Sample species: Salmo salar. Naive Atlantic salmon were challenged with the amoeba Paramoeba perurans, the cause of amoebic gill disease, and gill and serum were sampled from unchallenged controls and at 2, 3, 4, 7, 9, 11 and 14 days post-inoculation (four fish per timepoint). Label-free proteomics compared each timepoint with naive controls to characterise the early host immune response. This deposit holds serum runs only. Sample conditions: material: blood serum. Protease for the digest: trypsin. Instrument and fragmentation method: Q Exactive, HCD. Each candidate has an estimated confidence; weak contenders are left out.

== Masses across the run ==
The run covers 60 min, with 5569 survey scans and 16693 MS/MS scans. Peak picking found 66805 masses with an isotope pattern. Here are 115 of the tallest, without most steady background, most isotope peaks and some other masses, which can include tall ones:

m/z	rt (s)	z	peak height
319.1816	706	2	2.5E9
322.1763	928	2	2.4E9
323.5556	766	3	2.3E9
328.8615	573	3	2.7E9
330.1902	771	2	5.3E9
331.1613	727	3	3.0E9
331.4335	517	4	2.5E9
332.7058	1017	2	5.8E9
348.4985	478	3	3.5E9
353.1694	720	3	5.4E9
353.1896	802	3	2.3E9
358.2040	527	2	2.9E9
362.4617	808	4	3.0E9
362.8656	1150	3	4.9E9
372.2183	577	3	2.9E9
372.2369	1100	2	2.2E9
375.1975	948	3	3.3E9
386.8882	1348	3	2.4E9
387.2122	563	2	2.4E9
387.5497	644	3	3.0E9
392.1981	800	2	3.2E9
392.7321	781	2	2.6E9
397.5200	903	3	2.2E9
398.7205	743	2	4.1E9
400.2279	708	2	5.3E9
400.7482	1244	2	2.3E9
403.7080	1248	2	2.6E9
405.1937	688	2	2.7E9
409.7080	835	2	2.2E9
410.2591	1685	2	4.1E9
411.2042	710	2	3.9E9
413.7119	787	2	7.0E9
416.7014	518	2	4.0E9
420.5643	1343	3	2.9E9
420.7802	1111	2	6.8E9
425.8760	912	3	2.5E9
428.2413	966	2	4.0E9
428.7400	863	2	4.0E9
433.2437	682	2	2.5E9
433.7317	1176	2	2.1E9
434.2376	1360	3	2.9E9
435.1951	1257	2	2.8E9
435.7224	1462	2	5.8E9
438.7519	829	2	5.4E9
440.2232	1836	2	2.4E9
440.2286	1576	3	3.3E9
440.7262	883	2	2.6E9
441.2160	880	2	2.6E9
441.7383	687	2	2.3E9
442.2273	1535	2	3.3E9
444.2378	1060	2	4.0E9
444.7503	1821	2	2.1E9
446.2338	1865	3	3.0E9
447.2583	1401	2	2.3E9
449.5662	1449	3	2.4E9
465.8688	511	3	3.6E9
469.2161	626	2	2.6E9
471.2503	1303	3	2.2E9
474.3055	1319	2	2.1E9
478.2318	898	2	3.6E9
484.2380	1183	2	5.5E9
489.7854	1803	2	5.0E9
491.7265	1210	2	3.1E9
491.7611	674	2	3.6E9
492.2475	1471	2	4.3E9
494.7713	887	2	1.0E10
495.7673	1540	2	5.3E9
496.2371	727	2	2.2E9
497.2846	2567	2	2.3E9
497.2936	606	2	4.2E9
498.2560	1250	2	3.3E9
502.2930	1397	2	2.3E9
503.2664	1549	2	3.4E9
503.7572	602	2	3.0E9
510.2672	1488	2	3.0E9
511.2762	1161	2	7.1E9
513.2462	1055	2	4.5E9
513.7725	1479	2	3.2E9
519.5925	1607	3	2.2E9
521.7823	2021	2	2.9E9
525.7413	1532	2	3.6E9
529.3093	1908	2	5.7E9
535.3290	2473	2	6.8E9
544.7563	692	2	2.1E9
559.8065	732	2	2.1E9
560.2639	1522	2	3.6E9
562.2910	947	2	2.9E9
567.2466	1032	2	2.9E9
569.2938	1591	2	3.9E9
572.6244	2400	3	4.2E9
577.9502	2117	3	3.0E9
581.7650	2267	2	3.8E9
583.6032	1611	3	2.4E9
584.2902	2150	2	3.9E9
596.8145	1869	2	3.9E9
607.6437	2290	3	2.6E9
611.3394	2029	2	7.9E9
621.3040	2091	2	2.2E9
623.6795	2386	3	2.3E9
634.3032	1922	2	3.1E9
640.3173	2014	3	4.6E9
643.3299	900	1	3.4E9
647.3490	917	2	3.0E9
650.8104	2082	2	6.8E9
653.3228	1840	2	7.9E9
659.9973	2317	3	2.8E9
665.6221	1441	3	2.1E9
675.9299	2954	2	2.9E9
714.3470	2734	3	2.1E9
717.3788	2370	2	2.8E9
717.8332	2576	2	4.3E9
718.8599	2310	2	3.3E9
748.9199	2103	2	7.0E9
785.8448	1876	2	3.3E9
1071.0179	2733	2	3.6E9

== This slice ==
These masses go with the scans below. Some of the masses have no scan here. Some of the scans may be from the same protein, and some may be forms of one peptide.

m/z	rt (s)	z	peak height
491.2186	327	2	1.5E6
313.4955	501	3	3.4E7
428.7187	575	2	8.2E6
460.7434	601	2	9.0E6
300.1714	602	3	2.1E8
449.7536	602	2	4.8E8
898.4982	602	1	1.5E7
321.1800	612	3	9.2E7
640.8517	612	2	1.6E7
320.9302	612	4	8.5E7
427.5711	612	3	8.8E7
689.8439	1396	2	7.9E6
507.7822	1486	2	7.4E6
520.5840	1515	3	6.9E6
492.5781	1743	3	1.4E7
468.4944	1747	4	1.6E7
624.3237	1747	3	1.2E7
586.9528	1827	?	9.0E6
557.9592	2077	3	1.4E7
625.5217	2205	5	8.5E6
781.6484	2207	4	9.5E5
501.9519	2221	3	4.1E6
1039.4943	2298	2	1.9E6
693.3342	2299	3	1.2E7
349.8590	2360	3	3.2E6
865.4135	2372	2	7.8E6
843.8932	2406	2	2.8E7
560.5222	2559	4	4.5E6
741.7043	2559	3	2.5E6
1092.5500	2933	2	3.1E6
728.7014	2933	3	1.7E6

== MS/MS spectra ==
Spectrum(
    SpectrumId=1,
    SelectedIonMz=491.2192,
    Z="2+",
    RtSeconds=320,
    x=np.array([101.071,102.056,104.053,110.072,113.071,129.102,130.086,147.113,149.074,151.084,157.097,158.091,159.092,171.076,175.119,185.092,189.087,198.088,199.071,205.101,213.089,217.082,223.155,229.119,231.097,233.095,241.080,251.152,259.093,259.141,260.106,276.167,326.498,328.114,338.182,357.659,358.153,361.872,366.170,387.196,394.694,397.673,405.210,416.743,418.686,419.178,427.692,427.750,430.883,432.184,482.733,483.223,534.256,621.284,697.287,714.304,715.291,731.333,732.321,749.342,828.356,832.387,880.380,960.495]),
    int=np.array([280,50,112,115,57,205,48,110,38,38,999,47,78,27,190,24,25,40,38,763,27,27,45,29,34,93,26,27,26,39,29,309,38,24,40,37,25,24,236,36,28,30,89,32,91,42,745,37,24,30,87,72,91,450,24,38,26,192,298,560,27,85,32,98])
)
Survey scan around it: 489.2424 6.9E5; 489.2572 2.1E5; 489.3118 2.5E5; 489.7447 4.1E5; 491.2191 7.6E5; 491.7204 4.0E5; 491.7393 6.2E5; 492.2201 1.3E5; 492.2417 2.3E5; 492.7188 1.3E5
Likeliest peptide: TMQSEETR
Confidence: 0.99
Ions assigned:
| m/z | ion |
|---|---|
| 101.071 | Q immonium |
| 102.056 | E immonium |
| 104.053 | M immonium |
| 158.091 | y1-NH3 |
| 175.119 | y1 |
| 189.087 | internal SE-CO |
| 199.071 | internal SE-H2O |
| 205.101 | a2 |
| 213.089 | internal ET-H2O |
| 217.082 | internal SE |
| 231.097 | internal ET |
| 233.095 | b2 |
| 241.080 | internal EE-H2O |
| 259.093 | internal EE |
| 259.141 | y2-NH3 |
| 260.106 | internal MQ |
| 276.167 | y2 |
| 366.170 | y6-H2O++ |
| 387.196 | y3-H2O |
| 405.210 | y3 |
| 432.184 | y7-NH3++ |
| 534.256 | y4 |
| 621.284 | y5 |
| 731.333 | y6-H2O |
| 732.321 | y6-NH3 |
| 749.342 | y6 |
| 880.380 | y7 |

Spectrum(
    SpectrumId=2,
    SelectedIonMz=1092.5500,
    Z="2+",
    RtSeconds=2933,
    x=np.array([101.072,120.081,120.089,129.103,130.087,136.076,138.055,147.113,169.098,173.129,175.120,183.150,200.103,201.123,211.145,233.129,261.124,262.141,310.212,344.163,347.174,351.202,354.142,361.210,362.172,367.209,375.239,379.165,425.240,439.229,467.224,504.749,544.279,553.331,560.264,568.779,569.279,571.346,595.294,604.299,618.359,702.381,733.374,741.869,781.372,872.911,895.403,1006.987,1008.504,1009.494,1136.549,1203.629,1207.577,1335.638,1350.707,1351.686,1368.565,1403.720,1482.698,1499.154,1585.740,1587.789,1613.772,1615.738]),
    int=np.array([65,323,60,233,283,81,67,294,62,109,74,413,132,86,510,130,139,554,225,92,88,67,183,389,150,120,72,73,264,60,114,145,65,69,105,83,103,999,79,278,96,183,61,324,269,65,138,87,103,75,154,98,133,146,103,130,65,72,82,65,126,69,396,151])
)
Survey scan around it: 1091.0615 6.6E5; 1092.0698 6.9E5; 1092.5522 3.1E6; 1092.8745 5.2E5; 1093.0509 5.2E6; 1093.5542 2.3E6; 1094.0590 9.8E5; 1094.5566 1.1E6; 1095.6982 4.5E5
Likeliest peptide: [Gln->pyro-Glu]-QVRPMADNLQAQFMPLVDK
Confidence: 0.99
Ions assigned:
| m/z | ion |
|---|---|
| 101.072 | Q immonium |
| 120.081 | F immonium |
| 129.103 | y1-H2O |
| 130.087 | y1-NH3 |
| 147.113 | y1 |
| 183.150 | internal PL-CO |
| 200.103 | internal QA |
| 211.145 | internal PL |
| 262.141 | y2 |
| 310.212 | internal PLV |
| 347.174 | internal AQF |
| 361.210 | y3 |
| 367.209 | b3 |
| 425.240 | internal PLVD |
| 504.749 | b9++ |
| 553.331 | y5-H2O |
| 560.264 | b10-NH3++ |
| 568.779 | b10++ |
| 569.279 | b10++ M+1 |
| 571.346 | y5 |
| 595.294 | b5 |
| 604.299 | b11++ |
| 702.381 | y6 |
| 741.869 | b13++ |
| 781.372 | b7 |
| 895.403 | b8 |
| 1008.504 | b9 |
| 1136.549 | b10 |
| 1207.577 | b11 |
| 1335.638 | b12 |
| 1403.720 | y12 |
| 1482.698 | b13 |
| 1613.772 | b14 |

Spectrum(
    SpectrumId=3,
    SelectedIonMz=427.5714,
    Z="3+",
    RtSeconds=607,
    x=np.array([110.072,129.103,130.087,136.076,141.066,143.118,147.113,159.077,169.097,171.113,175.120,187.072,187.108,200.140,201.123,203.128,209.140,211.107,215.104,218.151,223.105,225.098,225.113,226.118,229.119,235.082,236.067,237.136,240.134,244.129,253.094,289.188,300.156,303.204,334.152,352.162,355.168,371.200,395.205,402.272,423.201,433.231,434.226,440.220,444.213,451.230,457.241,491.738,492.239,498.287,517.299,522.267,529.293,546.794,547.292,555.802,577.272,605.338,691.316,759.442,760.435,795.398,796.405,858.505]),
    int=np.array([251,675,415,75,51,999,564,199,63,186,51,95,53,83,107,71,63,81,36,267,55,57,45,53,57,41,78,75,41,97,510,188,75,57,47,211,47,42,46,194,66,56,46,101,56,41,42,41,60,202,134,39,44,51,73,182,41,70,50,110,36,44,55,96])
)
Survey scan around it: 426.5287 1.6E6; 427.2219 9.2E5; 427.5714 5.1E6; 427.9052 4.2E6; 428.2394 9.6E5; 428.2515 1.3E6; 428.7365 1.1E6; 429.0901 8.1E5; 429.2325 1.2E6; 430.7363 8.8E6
Likeliest peptide: AVDHVNKDIAAK
Confidence: 0.99
Ions assigned:
| m/z | ion |
|---|---|
| 110.072 | H immonium |
| 129.103 | y1-H2O |
| 130.087 | y1-NH3 |
| 143.118 | a2 |
| 147.113 | y1 |
| 171.113 | b2 |
| 187.108 | internal VD-CO |
| 200.140 | y2-H2O |
| 201.123 | y2-NH3 |
| 209.140 | internal HV-CO |
| 215.104 | internal VD |
| 218.151 | y2 |
| 225.098 | internal DH-CO |
| 229.119 | internal DI |
| 237.136 | internal HV |
| 244.129 | internal KD |
| 253.094 | internal DH |
| 289.188 | y3 |
| 300.156 | internal DIA |
| 352.162 | internal VDH |
| 395.205 | a4 |
| 402.272 | y4 |
| 423.201 | b4 |
| 440.220 | b8++ |
| 451.230 | internal VDHV |
| 457.241 | internal VNKD |
| 498.287 | y9++ |
| 517.299 | y5 |
| 522.267 | b5 |
| 546.794 | y10-H2O++ |
| 547.292 | y10-NH3++ |
| 555.802 | y10++ |
| 605.338 | y11++ |
| 759.442 | y7 |
| 858.505 | y8 |

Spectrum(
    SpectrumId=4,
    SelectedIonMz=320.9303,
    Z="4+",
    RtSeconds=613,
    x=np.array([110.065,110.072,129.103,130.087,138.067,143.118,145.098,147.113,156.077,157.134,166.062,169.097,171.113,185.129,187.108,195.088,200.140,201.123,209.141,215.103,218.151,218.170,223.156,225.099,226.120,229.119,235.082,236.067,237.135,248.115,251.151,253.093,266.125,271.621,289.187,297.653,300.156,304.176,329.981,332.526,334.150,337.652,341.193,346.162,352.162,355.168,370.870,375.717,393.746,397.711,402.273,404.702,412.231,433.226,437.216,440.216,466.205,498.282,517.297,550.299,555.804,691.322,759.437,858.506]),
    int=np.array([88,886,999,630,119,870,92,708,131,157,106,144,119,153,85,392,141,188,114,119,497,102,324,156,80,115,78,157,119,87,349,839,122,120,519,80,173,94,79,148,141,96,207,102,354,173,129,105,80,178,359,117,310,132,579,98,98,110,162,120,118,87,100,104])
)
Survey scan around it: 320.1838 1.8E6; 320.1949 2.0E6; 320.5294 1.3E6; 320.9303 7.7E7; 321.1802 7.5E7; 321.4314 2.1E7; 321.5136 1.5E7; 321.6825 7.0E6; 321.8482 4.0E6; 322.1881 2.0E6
The same neutral mass as scan 3, at another charge and at about the same time. The peaks in common include scan 3's y2, y3, y4, y5, y7, y8, y9++ and y10++.
Likeliest peptide: AVDHVNKDIAAK
Confidence: 0.99
Ions assigned:
| m/z | ion |
|---|---|
| 110.072 | H immonium |
| 129.103 | y1-H2O |
| 130.087 | y1-NH3 |
| 143.118 | a2 |
| 145.098 | y3++ |
| 147.113 | y1 |
| 157.134 | internal IA-CO |
| 171.113 | b2 |
| 185.129 | internal IA |
| 187.108 | internal VD-CO |
| 200.140 | y2-H2O |
| 201.123 | y2-NH3 |
| 209.141 | internal HV-CO |
| 215.103 | internal VD |
| 218.151 | y2 |
| 225.099 | internal DH-CO |
| 229.119 | internal DI |
| 237.135 | internal HV |
| 253.093 | internal DH |
| 289.187 | y3 |
| 300.156 | internal DIA |
| 332.526 | y9+++ |
| 352.162 | internal VDH |
| 370.870 | y10+++ |
| 402.273 | y4 |
| 440.216 | b8++ |
| 466.205 | internal DHVN |
| 498.282 | y9++ |
| 517.297 | y5 |
| 555.804 | y10++ |
| 759.437 | y7 |
| 858.506 | y8 |
Probably mixed in: HIADLAGHK [z=3] - b2 251.151, y3 341.193, y4 412.231, b4 437.216, b5 550.299

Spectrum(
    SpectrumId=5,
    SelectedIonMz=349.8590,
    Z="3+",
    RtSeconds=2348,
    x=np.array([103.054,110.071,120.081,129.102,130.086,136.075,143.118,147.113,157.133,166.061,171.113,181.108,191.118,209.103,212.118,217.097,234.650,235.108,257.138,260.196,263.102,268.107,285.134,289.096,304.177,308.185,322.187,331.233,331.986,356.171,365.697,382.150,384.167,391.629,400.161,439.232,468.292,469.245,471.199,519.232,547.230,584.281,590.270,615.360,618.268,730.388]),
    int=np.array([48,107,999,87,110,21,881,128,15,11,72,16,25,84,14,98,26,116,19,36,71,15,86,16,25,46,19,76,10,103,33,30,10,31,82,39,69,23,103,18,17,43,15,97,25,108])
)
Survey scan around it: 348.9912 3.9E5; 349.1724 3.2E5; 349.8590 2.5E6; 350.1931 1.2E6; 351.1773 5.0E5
Likeliest peptide: GIFDFHALK
Confidence: 0.99
Ions assigned:
| m/z | ion |
|---|---|
| 110.071 | H immonium |
| 120.081 | F immonium |
| 129.102 | y1-H2O |
| 130.086 | y1-NH3 |
| 143.118 | a2 |
| 147.113 | y1 |
| 171.113 | b2 |
| 181.108 | internal HA-CO |
| 209.103 | internal HA |
| 234.650 | y4++ |
| 235.108 | internal FD-CO |
| 257.138 | internal FH-CO |
| 260.196 | y2 |
| 263.102 | internal FD |
| 285.134 | internal FH |
| 308.185 | y5++ |
| 322.187 | internal HAL |
| 331.233 | y3 |
| 356.171 | internal FHA |
| 365.697 | y6++ |
| 400.161 | internal DFH |
| 439.232 | y7++ |
| 468.292 | y4 |
| 471.199 | internal DFHA |
| 547.230 | internal FDFH |
| 615.360 | y5 |
| 730.388 | y6 |

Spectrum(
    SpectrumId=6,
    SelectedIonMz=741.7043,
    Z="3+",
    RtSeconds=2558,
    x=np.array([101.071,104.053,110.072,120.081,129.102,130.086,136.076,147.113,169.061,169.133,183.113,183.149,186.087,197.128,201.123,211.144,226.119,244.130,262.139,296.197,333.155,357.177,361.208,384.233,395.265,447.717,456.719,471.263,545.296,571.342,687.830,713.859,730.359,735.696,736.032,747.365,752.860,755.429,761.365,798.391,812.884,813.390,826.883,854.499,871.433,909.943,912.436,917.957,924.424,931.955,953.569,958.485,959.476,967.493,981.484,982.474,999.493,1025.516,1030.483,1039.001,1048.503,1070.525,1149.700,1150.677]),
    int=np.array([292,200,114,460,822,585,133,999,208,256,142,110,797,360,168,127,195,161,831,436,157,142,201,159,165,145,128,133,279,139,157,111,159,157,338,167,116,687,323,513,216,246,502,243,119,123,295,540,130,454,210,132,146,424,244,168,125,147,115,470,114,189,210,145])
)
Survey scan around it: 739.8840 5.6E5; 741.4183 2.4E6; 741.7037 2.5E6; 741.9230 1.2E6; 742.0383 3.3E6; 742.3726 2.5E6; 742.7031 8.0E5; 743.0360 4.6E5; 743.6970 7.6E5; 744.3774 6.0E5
Likeliest peptide: no reliable match

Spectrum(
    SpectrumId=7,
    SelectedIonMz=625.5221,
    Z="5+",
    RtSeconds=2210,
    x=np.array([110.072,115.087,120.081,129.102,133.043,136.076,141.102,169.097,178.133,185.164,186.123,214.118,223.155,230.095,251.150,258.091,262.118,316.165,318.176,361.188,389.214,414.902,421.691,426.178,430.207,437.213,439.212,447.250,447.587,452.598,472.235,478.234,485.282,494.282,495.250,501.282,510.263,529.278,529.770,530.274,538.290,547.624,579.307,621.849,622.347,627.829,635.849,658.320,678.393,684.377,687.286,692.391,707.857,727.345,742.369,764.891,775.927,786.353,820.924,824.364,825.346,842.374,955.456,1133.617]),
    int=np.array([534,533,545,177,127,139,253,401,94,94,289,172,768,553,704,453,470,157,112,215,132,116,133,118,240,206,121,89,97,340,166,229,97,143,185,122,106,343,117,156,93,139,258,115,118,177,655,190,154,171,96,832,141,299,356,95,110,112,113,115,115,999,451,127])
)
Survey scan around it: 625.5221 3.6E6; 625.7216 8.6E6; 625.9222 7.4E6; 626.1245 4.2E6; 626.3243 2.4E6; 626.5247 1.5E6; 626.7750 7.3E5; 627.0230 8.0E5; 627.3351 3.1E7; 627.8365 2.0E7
Likeliest peptide: HIADLAGHKDVILPC[Carbamidomethyl]PAFNVIN[Deamidated]GGSHAGNK
Confidence: 0.90
Ions assigned:
| m/z | ion |
|---|---|
| 110.072 | H immonium |
| 120.081 | F immonium |
| 129.102 | y1-H2O |
| 133.043 | C(cam) immonium |
| 141.102 | internal PA-CO |
| 169.097 | internal PA |
| 186.123 | internal NV-CO |
| 214.118 | internal NV |
| 223.155 | a2 |
| 230.095 | internal PC[Carbamidomethyl]-CO |
| 251.150 | b2 |
| 258.091 | internal PC[Carbamidomethyl] |
| 262.118 | internal FN |
| 316.165 | internal PAF |
| 318.176 | y3 |
| 361.188 | internal FNV |
| 389.214 | y4 |
| 421.691 | y9++ |
| 426.178 | internal PC[Carbamidomethyl]PA |
| 430.207 | internal PAFN |
| 437.213 | b4 |
| 439.212 | y13+++ |
| 478.234 | y10++ |
| 494.282 | b14+++ |
| 495.250 | y15+++ |
| 529.278 | internal PAFNV |
| 529.770 | b10++ |
| 547.624 | b15+++ |
| 579.307 | b11++ |
| 635.849 | b12++ |
| 658.320 | y13++ |
| 687.286 | internal PC[Carbamidomethyl]PAFN |
| 692.391 | b13++ |
| 727.345 | y8 |
| 742.369 | y15++ |
| 820.924 | b15++ |
| 824.364 | y9-H2O |
| 825.346 | y9-NH3 |
| 842.374 | y9 |
| 955.456 | y10 |

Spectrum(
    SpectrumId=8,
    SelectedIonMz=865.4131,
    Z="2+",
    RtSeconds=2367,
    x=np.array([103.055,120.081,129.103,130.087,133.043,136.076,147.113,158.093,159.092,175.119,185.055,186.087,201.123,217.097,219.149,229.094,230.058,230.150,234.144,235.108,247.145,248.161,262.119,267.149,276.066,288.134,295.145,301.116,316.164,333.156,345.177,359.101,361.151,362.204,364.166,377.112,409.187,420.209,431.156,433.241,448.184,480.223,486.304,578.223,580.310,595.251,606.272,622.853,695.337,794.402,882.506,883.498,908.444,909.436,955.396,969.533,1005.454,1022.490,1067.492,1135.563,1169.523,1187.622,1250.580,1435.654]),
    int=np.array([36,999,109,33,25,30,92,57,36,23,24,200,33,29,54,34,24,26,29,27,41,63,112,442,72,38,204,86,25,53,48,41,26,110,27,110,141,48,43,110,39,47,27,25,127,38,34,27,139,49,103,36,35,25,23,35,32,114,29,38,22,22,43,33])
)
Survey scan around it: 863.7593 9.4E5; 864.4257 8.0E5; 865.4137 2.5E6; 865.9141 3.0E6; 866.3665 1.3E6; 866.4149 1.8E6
Likeliest peptide: FFNADINNVDFANTK
Confidence: 0.99
Ions assigned:
| m/z | ion |
|---|---|
| 120.081 | F immonium |
| 129.103 | y1-H2O |
| 130.087 | y1-NH3 |
| 147.113 | y1 |
| 158.093 | internal NA-CO |
| 186.087 | internal NA |
| 229.094 | internal NN |
| 230.150 | y2-H2O |
| 248.161 | y2 |
| 262.119 | internal FN |
| 267.149 | a2 |
| 295.145 | b2 |
| 301.116 | internal NAD |
| 333.156 | internal FNA |
| 345.177 | y3-NH3 |
| 362.204 | y3 |
| 409.187 | b3 |
| 433.241 | y4 |
| 448.184 | internal FNAD |
| 480.223 | b4 |
| 578.223 | b5-NH3 |
| 580.310 | y5 |
| 595.251 | b5 |
| 695.337 | y6 |
| 794.402 | y7 |
| 908.444 | y8 |
| 1005.454 | y9-NH3 |
| 1022.490 | y9 |
| 1135.563 | y10 |

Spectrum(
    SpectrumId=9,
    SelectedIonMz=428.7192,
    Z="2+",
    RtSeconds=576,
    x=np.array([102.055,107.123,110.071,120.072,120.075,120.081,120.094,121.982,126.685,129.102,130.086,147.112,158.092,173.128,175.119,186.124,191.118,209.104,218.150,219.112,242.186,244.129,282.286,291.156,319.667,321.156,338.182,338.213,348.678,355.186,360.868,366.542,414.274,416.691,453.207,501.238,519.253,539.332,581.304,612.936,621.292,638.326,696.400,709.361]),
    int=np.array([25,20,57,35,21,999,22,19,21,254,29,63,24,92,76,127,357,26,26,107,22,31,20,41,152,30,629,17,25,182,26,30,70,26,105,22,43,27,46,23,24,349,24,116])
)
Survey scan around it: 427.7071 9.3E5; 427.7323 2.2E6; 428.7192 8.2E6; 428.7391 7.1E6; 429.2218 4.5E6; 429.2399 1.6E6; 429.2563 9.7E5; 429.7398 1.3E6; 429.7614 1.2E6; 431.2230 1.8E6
Likeliest peptide: FAGKDYR
Confidence: 0.99
Ions assigned:
| m/z | ion |
|---|---|
| 120.081 | F immonium |
| 158.092 | y1-NH3 |
| 175.119 | y1 |
| 186.124 | internal GK |
| 191.118 | a2 |
| 219.112 | b2 |
| 244.129 | internal KD |
| 291.156 | y4++ |
| 319.667 | y5++ |
| 321.156 | y2-NH3 |
| 338.182 | y2 |
| 355.186 | y6++ |
| 453.207 | y3 |
| 501.238 | b5-H2O |
| 519.253 | b5 |
| 581.304 | y4 |
| 621.292 | y5-NH3 |
| 638.326 | y5 |
| 709.361 | y6 |

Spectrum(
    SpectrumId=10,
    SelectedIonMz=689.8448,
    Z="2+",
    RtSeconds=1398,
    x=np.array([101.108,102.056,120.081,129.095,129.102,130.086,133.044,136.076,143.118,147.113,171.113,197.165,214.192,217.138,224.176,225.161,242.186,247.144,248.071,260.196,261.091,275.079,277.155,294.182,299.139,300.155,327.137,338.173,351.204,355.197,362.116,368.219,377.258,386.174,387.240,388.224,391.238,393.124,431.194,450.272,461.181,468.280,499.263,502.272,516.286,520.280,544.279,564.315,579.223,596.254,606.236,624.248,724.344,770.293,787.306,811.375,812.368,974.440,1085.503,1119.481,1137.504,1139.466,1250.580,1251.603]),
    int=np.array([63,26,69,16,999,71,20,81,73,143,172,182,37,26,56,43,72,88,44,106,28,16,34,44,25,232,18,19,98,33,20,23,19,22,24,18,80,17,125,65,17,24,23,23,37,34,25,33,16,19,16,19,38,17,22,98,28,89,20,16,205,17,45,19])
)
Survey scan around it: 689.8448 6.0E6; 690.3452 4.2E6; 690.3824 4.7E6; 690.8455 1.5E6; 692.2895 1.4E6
Likeliest peptide: unassigned

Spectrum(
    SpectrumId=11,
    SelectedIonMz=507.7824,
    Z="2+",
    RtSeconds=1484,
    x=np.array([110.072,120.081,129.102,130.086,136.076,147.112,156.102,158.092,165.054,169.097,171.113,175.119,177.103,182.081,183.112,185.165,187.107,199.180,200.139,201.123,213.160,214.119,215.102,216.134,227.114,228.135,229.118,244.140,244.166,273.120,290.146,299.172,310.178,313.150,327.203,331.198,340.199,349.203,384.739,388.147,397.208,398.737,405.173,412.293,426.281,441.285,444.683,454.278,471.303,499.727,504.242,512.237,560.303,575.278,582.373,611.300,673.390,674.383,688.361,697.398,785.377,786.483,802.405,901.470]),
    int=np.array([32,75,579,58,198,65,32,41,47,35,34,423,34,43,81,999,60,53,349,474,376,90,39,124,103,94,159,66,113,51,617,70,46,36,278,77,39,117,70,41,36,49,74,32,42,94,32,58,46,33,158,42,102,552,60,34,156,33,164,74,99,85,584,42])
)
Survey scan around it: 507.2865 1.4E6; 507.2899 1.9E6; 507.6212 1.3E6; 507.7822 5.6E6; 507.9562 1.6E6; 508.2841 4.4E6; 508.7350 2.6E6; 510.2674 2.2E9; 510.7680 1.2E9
Likeliest peptide: LVNIAVDDR
Confidence: 0.99
Ions assigned:
| m/z | ion |
|---|---|
| 158.092 | y1-NH3 |
| 171.113 | internal AV |
| 175.119 | y1 |
| 185.165 | a2 |
| 187.107 | internal VD-CO |
| 200.139 | internal NI-CO |
| 213.160 | b2 |
| 214.119 | internal VN |
| 215.102 | internal VD |
| 228.135 | internal NI |
| 273.120 | y2-NH3 |
| 290.146 | y2 |
| 299.172 | internal NIA |
| 310.178 | b3-NH3 |
| 327.203 | b3 |
| 388.147 | y3-NH3 |
| 405.173 | y3 |
| 504.242 | y4 |
| 575.278 | y5 |
| 688.361 | y6 |
| 785.377 | y7-NH3 |
| 802.405 | y7 |
| 901.470 | y8 |

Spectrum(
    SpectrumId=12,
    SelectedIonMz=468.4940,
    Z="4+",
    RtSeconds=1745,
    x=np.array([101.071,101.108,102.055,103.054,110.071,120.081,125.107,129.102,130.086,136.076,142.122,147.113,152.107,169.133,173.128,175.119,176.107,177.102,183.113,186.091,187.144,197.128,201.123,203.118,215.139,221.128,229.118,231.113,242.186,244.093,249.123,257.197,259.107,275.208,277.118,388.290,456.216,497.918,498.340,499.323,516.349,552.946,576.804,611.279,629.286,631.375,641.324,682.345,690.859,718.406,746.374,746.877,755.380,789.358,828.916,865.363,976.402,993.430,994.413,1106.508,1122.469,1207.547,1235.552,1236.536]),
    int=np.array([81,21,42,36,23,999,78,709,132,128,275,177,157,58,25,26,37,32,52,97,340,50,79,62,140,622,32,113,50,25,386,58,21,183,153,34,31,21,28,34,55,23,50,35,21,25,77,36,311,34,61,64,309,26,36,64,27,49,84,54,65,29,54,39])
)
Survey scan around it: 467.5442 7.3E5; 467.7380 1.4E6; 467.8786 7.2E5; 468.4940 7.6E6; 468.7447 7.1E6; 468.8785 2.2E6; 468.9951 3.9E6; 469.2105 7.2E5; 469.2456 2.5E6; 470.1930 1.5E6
Likeliest peptide: LTFEVERDYSDQIKK
Confidence: 0.99
Ions assigned:
| m/z | ion |
|---|---|
| 101.071 | Q immonium |
| 101.108 | K immonium |
| 102.055 | E immonium |
| 120.081 | F immonium |
| 129.102 | y1-H2O |
| 130.086 | y1-NH3 |
| 136.076 | Y immonium |
| 147.113 | y1 |
| 187.144 | a2 |
| 197.128 | b2-H2O |
| 201.123 | internal EV-CO |
| 215.139 | b2 |
| 221.128 | internal TF-CO |
| 229.118 | internal EV |
| 231.113 | internal TF-H2O |
| 242.186 | internal IK |
| 244.093 | internal DQ |
| 249.123 | internal TF |
| 257.197 | y2-H2O |
| 259.107 | internal FE-H2O |
| 275.208 | y2 |
| 277.118 | internal FE |
| 388.290 | y3 |
| 498.340 | y4-H2O |
| 499.323 | y4-NH3 |
| 516.349 | y4 |
| 552.946 | y13+++ |
| 576.804 | y9++ |
| 631.375 | y5 |
| 641.324 | y10++ |
| 682.345 | y11-NH3++ |
| 690.859 | y11++ |
| 718.406 | y6 |
| 746.374 | y12-H2O++ |
| 746.877 | y12-H2O++ M+1 |
| 755.380 | y12++ |
| 828.916 | y13++ |

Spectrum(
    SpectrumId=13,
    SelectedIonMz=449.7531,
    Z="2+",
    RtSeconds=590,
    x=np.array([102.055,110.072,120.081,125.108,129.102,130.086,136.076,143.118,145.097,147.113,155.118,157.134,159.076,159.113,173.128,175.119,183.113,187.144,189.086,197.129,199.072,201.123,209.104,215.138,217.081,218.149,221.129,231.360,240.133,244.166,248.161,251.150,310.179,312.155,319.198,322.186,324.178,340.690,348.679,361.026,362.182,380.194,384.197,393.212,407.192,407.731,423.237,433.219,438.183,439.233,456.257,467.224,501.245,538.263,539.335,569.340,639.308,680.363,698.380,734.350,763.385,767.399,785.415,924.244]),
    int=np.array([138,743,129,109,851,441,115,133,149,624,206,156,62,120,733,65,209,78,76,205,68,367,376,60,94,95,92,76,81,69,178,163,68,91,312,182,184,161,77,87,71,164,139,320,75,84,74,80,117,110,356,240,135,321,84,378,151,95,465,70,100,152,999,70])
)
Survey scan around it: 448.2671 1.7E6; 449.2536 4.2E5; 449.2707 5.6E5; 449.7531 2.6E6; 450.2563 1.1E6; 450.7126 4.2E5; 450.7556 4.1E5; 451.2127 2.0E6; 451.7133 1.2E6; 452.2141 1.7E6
Likeliest peptide: LSELHATK
Confidence: 0.99
Ions assigned:
| m/z | ion |
|---|---|
| 102.055 | E immonium |
| 110.072 | H immonium |
| 129.102 | y1-H2O |
| 130.086 | y1-NH3 |
| 147.113 | y1 |
| 173.128 | a2 |
| 183.113 | b2-H2O |
| 189.086 | internal SE-CO |
| 199.072 | internal SE-H2O |
| 201.123 | b2 |
| 209.104 | internal HA |
| 217.081 | internal SE |
| 248.161 | y2 |
| 251.150 | internal LH |
| 312.155 | b3-H2O |
| 319.198 | y3 |
| 322.186 | internal LHA |
| 340.690 | y6-H2O++ |
| 362.182 | internal ELH-H2O |
| 380.194 | internal ELH |
| 393.212 | y7++ |
| 423.237 | internal LHAT |
| 439.233 | y4-NH3 |
| 456.257 | y4 |
| 467.224 | internal SELH |
| 569.340 | y5 |
| 698.380 | y6 |
| 767.399 | y7-H2O |
| 785.415 | y7 |

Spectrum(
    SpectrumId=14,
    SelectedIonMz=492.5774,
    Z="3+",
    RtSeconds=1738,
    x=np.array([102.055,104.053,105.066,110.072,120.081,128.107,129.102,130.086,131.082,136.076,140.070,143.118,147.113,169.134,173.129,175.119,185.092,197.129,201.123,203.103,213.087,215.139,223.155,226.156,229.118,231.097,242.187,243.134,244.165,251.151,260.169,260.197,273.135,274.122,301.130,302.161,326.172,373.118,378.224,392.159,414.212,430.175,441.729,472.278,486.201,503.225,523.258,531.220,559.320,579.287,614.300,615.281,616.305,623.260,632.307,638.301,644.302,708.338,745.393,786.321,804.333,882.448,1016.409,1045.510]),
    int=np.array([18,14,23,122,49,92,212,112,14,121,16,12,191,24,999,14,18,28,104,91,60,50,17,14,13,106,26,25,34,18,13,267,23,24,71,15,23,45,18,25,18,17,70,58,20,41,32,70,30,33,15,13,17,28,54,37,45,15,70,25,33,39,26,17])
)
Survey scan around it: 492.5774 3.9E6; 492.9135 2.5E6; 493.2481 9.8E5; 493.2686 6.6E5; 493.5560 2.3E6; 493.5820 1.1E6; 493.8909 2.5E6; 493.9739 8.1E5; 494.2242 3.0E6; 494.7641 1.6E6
Likeliest peptide: SLTEYHIC[Carbamidomethyl]PDLK
Confidence: 0.50
Could also be: SITEYHIC[Carbamidomethyl]PDLK [0.50]
I/L variants: identical fragment masses.
Ions assigned (top candidate):
| m/z | ion |
|---|---|
| 102.055 | E immonium |
| 110.072 | H immonium |
| 129.102 | y1-H2O |
| 130.086 | y1-NH3 |
| 136.076 | Y immonium |
| 147.113 | y1 |
| 173.129 | a2 |
| 185.092 | internal PD-CO |
| 197.129 | internal LT-H2O |
| 201.123 | b2 |
| 203.103 | internal TE-CO |
| 213.087 | internal PD |
| 215.139 | internal LT |
| 223.155 | internal HI-CO |
| 229.118 | internal DL |
| 231.097 | internal TE |
| 242.187 | y2-H2O |
| 251.151 | internal HI |
| 260.197 | y2 |
| 273.135 | internal YH-CO |
| 274.122 | internal IC[Carbamidomethyl] |
| 301.130 | internal YH |
| 326.172 | internal PDL |
| 373.118 | internal C[Carbamidomethyl]PD |
| 414.212 | internal YHI |
| 430.175 | internal EYH |
| 441.729 | y7++ |
| 472.278 | y4 |
| 486.201 | internal IC[Carbamidomethyl]PD |
| 523.258 | y8++ |
| 531.220 | internal TEYH |
| 614.300 | y5-H2O |
| 615.281 | y5-NH3 |
| 632.307 | y5 |
| 638.301 | y10++ |
| 745.393 | y6 |
| 882.448 | y7 |
| 1045.510 | y8 |

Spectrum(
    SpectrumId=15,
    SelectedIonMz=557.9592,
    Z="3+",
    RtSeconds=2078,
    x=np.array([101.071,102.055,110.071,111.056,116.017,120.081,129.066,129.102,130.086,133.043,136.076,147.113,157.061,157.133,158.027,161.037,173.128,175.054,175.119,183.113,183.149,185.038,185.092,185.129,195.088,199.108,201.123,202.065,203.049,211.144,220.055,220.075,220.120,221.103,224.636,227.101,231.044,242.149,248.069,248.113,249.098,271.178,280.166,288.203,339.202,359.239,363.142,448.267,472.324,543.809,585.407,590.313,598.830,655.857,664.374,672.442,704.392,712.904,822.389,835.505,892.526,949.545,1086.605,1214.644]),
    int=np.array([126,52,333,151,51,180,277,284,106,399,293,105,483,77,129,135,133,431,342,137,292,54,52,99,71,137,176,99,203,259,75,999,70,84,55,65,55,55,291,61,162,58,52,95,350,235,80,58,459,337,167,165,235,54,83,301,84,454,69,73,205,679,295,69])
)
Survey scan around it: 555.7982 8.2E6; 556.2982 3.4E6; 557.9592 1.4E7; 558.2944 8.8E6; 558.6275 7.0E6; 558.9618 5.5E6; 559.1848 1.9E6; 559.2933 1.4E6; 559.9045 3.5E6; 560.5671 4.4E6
Likeliest peptide: C[Carbamidomethyl]SPLQHGGYSILALR
Confidence: 0.99
Ions assigned:
| m/z | ion |
|---|---|
| 101.071 | Q immonium |
| 110.071 | H immonium |
| 133.043 | a1 |
| 136.076 | Y immonium |
| 157.133 | internal LA-CO |
| 173.128 | internal SI-CO |
| 175.119 | y1 |
| 183.113 | internal SI-H2O |
| 183.149 | internal PL-CO |
| 185.092 | internal SP |
| 185.129 | internal LA |
| 195.088 | internal HG |
| 201.123 | internal SI |
| 211.144 | internal PL |
| 220.075 | a2 |
| 242.149 | internal LQ |
| 248.069 | b2 |
| 271.178 | y2-NH3 |
| 288.203 | y2 |
| 339.202 | internal PLQ |
| 359.239 | y3 |
| 472.324 | y4 |
| 543.809 | y10++ |
| 585.407 | y5 |
| 598.830 | y11-H2O++ |
| 655.857 | y12-NH3++ |
| 664.374 | y12++ |
| 672.442 | y6 |
| 704.392 | y13-NH3++ |
| 712.904 | y13++ |
| 835.505 | y7 |
| 892.526 | y8 |
| 949.545 | y9 |
| 1086.605 | y10 |

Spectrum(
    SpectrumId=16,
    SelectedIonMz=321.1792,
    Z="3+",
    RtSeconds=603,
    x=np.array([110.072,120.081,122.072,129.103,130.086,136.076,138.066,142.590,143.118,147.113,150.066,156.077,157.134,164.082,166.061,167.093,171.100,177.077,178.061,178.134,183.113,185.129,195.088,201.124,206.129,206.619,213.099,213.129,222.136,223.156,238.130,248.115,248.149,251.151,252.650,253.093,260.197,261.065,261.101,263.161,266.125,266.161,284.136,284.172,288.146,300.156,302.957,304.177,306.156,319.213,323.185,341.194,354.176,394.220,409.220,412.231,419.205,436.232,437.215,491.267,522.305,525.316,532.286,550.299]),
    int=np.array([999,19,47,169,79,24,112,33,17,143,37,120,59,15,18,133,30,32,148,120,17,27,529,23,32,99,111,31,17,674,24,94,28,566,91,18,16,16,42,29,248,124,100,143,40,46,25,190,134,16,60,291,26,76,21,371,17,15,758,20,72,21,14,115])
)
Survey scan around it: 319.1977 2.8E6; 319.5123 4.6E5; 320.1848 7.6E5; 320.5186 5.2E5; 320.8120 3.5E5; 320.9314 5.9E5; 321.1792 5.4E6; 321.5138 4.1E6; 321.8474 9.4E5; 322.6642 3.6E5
Likeliest peptide: HIADLAGHK
Confidence: 0.99
Ions assigned:
| m/z | ion |
|---|---|
| 110.072 | H immonium |
| 129.103 | y1-H2O |
| 130.086 | y1-NH3 |
| 142.590 | y2++ |
| 147.113 | y1 |
| 157.134 | internal IA-CO |
| 167.093 | internal GH-CO |
| 171.100 | y3++ |
| 185.129 | internal IA |
| 195.088 | internal GH |
| 206.619 | y4++ |
| 223.156 | a2 |
| 251.151 | b2 |
| 263.161 | y5++ |
| 266.125 | internal AGH |
| 266.161 | y2-H2O |
| 284.172 | y2 |
| 300.156 | internal IAD |
| 304.177 | b3-H2O |
| 323.185 | y3-H2O |
| 341.194 | y3 |
| 394.220 | y4-H2O |
| 409.220 | a4 |
| 412.231 | y4 |
| 419.205 | b4-H2O |
| 437.215 | b4 |
| 522.305 | a5 |
| 525.316 | y5 |
| 532.286 | b5-H2O |
| 550.299 | b5 |

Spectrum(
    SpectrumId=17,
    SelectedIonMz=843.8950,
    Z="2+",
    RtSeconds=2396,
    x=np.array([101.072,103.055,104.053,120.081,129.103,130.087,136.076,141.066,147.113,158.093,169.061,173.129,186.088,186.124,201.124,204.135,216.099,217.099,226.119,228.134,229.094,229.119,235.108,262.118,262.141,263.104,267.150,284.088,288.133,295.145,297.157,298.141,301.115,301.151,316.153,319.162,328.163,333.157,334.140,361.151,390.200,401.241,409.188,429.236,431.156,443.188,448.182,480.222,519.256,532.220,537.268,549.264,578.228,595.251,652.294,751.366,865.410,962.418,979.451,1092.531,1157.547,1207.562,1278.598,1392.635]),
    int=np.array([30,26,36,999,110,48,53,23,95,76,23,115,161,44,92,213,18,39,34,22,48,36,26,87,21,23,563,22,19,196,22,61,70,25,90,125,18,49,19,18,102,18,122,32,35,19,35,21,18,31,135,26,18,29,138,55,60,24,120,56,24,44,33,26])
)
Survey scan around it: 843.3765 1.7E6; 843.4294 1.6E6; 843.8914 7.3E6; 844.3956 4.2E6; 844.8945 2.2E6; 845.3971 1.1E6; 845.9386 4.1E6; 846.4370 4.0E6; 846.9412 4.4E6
Likeliest peptide: FFNADINNVDFADGK
Confidence: 0.99
Ions assigned:
| m/z | ion |
|---|---|
| 120.081 | F immonium |
| 129.103 | y1-H2O |
| 130.087 | y1-NH3 |
| 147.113 | y1 |
| 158.093 | internal NA-CO |
| 186.088 | internal NA |
| 186.124 | y2-H2O |
| 201.124 | internal DI-CO |
| 204.135 | y2 |
| 228.134 | internal IN |
| 229.094 | internal NN |
| 229.119 | internal DI |
| 235.108 | internal DF-CO |
| 262.118 | internal FN |
| 263.104 | internal DF |
| 267.150 | a2 |
| 295.145 | b2 |
| 301.115 | internal NAD |
| 301.151 | y3-H2O |
| 319.162 | y3 |
| 328.163 | internal NNV |
| 333.157 | internal FNA |
| 334.140 | internal DFA |
| 390.200 | y4 |
| 409.188 | b3 |
| 443.188 | internal NNVD |
| 448.182 | internal FNAD |
| 480.222 | b4 |
| 519.256 | y5-H2O |
| 537.268 | y5 |
| 578.228 | b5-NH3 |
| 595.251 | b5 |
| 652.294 | y6 |
| 751.366 | y7 |
| 865.410 | y8 |
| 962.418 | y9-NH3 |
| 979.451 | y9 |
| 1092.531 | y10 |
| 1207.562 | y11 |
| 1278.598 | y12 |
| 1392.635 | y13 |

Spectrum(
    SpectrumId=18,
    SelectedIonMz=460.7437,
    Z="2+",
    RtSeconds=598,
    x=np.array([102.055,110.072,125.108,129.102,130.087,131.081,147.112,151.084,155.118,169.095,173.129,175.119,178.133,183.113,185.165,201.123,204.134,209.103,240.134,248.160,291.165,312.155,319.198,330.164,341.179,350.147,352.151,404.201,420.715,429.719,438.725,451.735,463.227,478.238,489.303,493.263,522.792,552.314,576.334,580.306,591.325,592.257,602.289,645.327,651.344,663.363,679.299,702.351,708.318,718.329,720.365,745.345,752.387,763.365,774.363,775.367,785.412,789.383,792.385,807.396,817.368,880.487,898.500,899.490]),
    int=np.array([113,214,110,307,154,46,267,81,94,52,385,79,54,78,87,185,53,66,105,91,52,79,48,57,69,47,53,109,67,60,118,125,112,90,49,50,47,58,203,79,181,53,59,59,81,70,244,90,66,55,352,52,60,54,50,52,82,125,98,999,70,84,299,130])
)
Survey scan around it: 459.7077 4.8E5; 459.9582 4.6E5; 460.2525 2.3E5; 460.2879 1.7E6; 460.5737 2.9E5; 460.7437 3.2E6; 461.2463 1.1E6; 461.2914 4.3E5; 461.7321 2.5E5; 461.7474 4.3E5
Likeliest peptide: unassigned

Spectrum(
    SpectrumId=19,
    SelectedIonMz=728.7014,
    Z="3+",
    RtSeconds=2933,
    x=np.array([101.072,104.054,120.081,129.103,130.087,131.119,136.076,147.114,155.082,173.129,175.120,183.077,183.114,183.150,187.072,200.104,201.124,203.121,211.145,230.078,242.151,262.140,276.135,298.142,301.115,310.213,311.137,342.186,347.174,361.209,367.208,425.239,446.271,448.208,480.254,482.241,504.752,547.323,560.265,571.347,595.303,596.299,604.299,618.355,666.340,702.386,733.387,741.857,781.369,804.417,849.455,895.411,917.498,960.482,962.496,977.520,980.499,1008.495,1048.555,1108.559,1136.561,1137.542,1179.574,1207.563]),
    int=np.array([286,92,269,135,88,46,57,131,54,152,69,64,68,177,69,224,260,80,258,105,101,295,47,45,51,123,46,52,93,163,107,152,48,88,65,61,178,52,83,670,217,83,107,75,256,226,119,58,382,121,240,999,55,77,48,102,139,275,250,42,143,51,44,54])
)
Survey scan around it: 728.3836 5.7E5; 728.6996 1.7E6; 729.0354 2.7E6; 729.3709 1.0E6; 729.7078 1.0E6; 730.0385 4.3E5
The same neutral mass as scan 2, in a different charge state and at about the same time. Recurring here: scan 2's b10, b11++, b13++, y1, y2, y3, y5 and y6.
Likeliest peptide: [Gln->pyro-Glu]-QVRPMADNLQAQFMPLVDK
Confidence: 0.99
Ions assigned:
| m/z | ion |
|---|---|
| 101.072 | Q immonium |
| 104.054 | M immonium |
| 120.081 | F immonium |
| 129.103 | y1-H2O |
| 130.087 | y1-NH3 |
| 147.114 | y1 |
| 183.114 | a2 |
| 183.150 | internal PL-CO |
| 187.072 | internal AD |
| 200.104 | internal QA |
| 211.145 | internal PL |
| 230.078 | internal DN |
| 242.151 | internal LQ |
| 262.140 | y2 |
| 276.135 | internal QF |
| 301.115 | internal ADN |
| 310.213 | internal PLV |
| 342.186 | internal MPL |
| 347.174 | internal AQF |
| 361.209 | y3 |
| 367.208 | b3 |
| 425.239 | internal PLVD |
| 448.208 | b8++ |
| 480.254 | y8-H2O++ |
| 504.752 | b9++ |
| 560.265 | b10-NH3++ |
| 571.347 | y5 |
| 595.303 | b5 |
| 604.299 | b11++ |
| 666.340 | b6 |
| 702.386 | y6 |
| 741.857 | b13++ |
| 781.369 | b7 |
| 849.455 | y7 |
| 895.411 | b8 |
| 960.482 | y8-NH3 |
| 977.520 | y8 |
| 980.499 | a9 |
| 1008.495 | b9 |
| 1048.555 | y9 |
| 1108.559 | a10 |
| 1136.561 | b10 |
Probably mixed in: SLAPYTTVFGTQLADATATVR [z=3] - y1 175.120, b2 201.124, y4 446.271, y5 547.323, y6 618.355, y7 733.387, y8 804.417

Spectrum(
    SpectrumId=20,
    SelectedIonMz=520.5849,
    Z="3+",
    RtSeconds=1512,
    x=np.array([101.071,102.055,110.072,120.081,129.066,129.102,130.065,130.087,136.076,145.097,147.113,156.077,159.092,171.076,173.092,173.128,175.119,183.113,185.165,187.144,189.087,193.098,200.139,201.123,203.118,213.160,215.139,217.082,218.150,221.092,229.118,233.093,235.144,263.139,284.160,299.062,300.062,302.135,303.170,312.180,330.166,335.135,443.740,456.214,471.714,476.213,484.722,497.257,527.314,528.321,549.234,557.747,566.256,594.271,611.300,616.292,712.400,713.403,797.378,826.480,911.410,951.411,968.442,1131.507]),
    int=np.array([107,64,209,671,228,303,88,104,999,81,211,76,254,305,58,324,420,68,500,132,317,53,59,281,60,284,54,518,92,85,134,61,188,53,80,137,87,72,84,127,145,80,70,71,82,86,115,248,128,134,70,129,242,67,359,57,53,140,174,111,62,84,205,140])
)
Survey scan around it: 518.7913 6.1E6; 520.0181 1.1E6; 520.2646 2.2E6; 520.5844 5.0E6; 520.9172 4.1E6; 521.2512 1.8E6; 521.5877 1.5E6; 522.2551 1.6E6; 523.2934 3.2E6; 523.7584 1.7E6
Likeliest peptide: TDIVYGNWNGQHR
Confidence: 0.99
Ions assigned:
| m/z | ion |
|---|---|
| 101.071 | Q immonium |
| 110.072 | H immonium |
| 136.076 | Y immonium |
| 159.092 | W immonium |
| 175.119 | y1 |
| 185.165 | internal IV-CO |
| 189.087 | a2 |
| 193.098 | internal YG-CO |
| 201.123 | internal DI-CO |
| 213.160 | internal IV |
| 217.082 | b2 |
| 221.092 | internal YG |
| 229.118 | internal DI |
| 235.144 | internal VY-CO |
| 263.139 | internal VY |
| 312.180 | y2 |
| 330.166 | b3 |
| 335.135 | internal YGN |
| 456.214 | y7++ |
| 476.213 | y8-NH3++ |
| 484.722 | y8++ |
| 497.257 | y4 |
| 557.747 | y9-NH3++ |
| 566.256 | y9++ |
| 594.271 | y5-NH3 |
| 611.300 | y5 |
| 797.378 | y6 |
| 951.411 | y8-NH3 |
| 968.442 | y8 |
| 1131.507 | y9 |

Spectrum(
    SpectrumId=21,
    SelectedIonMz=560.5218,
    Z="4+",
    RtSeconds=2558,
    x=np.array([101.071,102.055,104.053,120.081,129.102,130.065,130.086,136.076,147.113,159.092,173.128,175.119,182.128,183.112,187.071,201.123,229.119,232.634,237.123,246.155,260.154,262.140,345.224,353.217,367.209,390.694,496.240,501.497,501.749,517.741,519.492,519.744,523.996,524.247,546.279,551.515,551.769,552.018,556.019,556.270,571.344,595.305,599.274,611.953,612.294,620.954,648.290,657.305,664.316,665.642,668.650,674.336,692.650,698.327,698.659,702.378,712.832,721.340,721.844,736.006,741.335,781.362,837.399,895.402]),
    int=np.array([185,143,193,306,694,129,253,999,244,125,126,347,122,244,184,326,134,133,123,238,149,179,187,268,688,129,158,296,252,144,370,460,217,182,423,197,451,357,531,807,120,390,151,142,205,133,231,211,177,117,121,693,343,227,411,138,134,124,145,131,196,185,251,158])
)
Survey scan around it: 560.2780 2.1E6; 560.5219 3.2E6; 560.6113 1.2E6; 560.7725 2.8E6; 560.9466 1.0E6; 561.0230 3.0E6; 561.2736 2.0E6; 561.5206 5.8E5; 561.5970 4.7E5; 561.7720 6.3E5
Likeliest peptide: unknown

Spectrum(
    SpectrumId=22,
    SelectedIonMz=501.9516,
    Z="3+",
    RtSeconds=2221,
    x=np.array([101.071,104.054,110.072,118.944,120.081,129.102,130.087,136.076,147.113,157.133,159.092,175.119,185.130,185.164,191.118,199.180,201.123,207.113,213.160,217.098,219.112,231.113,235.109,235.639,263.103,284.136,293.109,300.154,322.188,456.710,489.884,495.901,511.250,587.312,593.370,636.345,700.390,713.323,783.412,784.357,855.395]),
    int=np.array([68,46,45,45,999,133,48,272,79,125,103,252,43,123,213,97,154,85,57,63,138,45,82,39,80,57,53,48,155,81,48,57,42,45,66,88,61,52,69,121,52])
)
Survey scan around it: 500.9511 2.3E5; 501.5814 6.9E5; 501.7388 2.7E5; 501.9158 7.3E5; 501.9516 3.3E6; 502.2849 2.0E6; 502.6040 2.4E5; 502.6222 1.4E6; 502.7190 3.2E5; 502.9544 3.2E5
Likeliest peptide: unassigned

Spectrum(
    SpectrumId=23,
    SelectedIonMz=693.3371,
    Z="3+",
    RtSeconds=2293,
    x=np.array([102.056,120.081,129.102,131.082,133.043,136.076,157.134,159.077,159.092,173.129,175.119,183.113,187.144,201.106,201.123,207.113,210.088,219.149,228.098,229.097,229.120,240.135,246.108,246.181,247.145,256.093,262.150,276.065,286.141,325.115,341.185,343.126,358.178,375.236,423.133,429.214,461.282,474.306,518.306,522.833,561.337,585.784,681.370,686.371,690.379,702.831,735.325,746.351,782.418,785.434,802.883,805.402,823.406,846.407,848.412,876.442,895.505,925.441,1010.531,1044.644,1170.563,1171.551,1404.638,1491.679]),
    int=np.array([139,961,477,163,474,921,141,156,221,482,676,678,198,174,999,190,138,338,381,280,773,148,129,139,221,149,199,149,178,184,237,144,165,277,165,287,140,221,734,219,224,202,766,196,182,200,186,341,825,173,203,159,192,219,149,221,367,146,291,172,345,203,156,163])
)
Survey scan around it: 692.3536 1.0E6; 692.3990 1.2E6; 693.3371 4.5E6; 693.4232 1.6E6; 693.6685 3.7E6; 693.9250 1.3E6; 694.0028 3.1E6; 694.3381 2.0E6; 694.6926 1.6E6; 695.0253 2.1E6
Likeliest peptide: LDGTSLSSFC[Carbamidomethyl]DLTYGGTKR
Confidence: 0.90
Ions assigned:
| m/z | ion |
|---|---|
| 120.081 | F immonium |
| 131.082 | internal GT-CO |
| 133.043 | C(cam) immonium |
| 136.076 | Y immonium |
| 159.077 | internal GT |
| 175.119 | y1 |
| 201.123 | a2 |
| 228.098 | internal GTS-H2O |
| 229.120 | b2 |
| 246.108 | internal GTS |
| 276.065 | internal C[Carbamidomethyl]D |
| 286.141 | b3 |
| 341.185 | y6++ |
| 423.133 | internal FC[Carbamidomethyl]D |
| 461.282 | y4 |
| 518.306 | y5 |
| 585.784 | y10++ |
| 681.370 | y6 |
| 702.831 | y12++ |
| 746.351 | y13++ |
| 782.418 | y7 |
| 802.883 | y14++ |
| 846.407 | y15++ |
| 895.505 | y8 |
| 925.441 | y17++ |
| 1010.531 | y9 |
| 1170.563 | y10 |
| 1491.679 | y13 |

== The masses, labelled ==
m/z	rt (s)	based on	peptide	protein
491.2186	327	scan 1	TMQSEETR	KCC2D
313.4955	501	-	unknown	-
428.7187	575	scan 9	FAGKDYR	ENO3
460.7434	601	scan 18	unknown	-
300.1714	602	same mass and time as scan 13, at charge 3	LSELHATK	a variant or close relative of HBA4
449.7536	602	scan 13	LSELHATK	a variant or close relative of HBA4
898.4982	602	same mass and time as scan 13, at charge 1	LSELHATK	a variant or close relative of HBA4
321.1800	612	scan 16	HIADLAGHK	ENO3
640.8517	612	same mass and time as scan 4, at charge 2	AVDHVNKDIAAK	ENO3
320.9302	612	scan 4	AVDHVNKDIAAK	ENO3
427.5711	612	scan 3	AVDHVNKDIAAK	ENO3
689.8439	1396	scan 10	unknown	-
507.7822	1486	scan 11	LVNIAVDDR	Cartilage acidic protein 1 isoform X1 (A0A1S3QEX0)
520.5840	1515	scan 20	TDIVYGNWNGQHR	Cartilage acidic protein 1 isoform X1 (A0A1S3QEX0)
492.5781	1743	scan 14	SLTEYHIC[Carbamidomethyl]PDLK (I or L uncertain)	pgm1
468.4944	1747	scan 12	LTFEVERDYSDQIKK	serpina10b
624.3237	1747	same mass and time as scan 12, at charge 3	LTFEVERDYSDQIKK	serpina10b
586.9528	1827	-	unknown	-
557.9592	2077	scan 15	C[Carbamidomethyl]SPLQHGGYSILALR	Retinoic acid receptor responder protein 2 (A0ABM3EH65)
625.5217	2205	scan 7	HIADLAGHKDVILPC[Carbamidomethyl]PAFNVIN[Deamidated]GGSHAGNK	ENO3
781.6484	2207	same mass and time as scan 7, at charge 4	HIADLAGHKDVILPC[Carbamidomethyl]PAFNVIN[Deamidated]GGSHAGNK	ENO3
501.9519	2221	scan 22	unknown	-
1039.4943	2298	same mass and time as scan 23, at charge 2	LDGTSLSSFC[Carbamidomethyl]DLTYGGTKR	c1qc
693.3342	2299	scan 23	LDGTSLSSFC[Carbamidomethyl]DLTYGGTKR	c1qc
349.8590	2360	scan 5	GIFDFHALK	pgm1
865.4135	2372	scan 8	FFNADINNVDFANTK	a variant or close relative of serpina10b
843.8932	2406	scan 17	FFNADINNVDFADGK	serpina10b
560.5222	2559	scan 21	unknown	-
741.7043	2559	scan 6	unknown	-
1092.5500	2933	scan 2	[Gln->pyro-Glu]-QVRPMADNLQAQFMPLVDK	AFP4
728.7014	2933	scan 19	[Gln->pyro-Glu]-QVRPMADNLQAQFMPLVDK	AFP4

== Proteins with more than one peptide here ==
- Scans 3, 4, 7, 9 and 16: 4 peptides of Beta-enolase (ENO3, B5DGQ7). These scans cover residues 65-76, 133-162 and 423-429 of its 434 residues.
- Scans 5 and 14: 2 peptides of Phosphoglucomutase-1 (pgm1, B5DG72). These scans cover residues 153-164 and 200-208 of its 561 residues.
- Scans 8, 12 and 17: 3 peptides of Protein Z-dependent protease inhibitor (serpina10b, A0A1S3SPJ9) or of its close relatives.
- Scans 11 and 20: 2 peptides of Cartilage acidic protein 1 isoform X1 (LOC106591788, A0A1S3QEX0). These scans cover residues 104-112 and 318-330 of its 568 residues.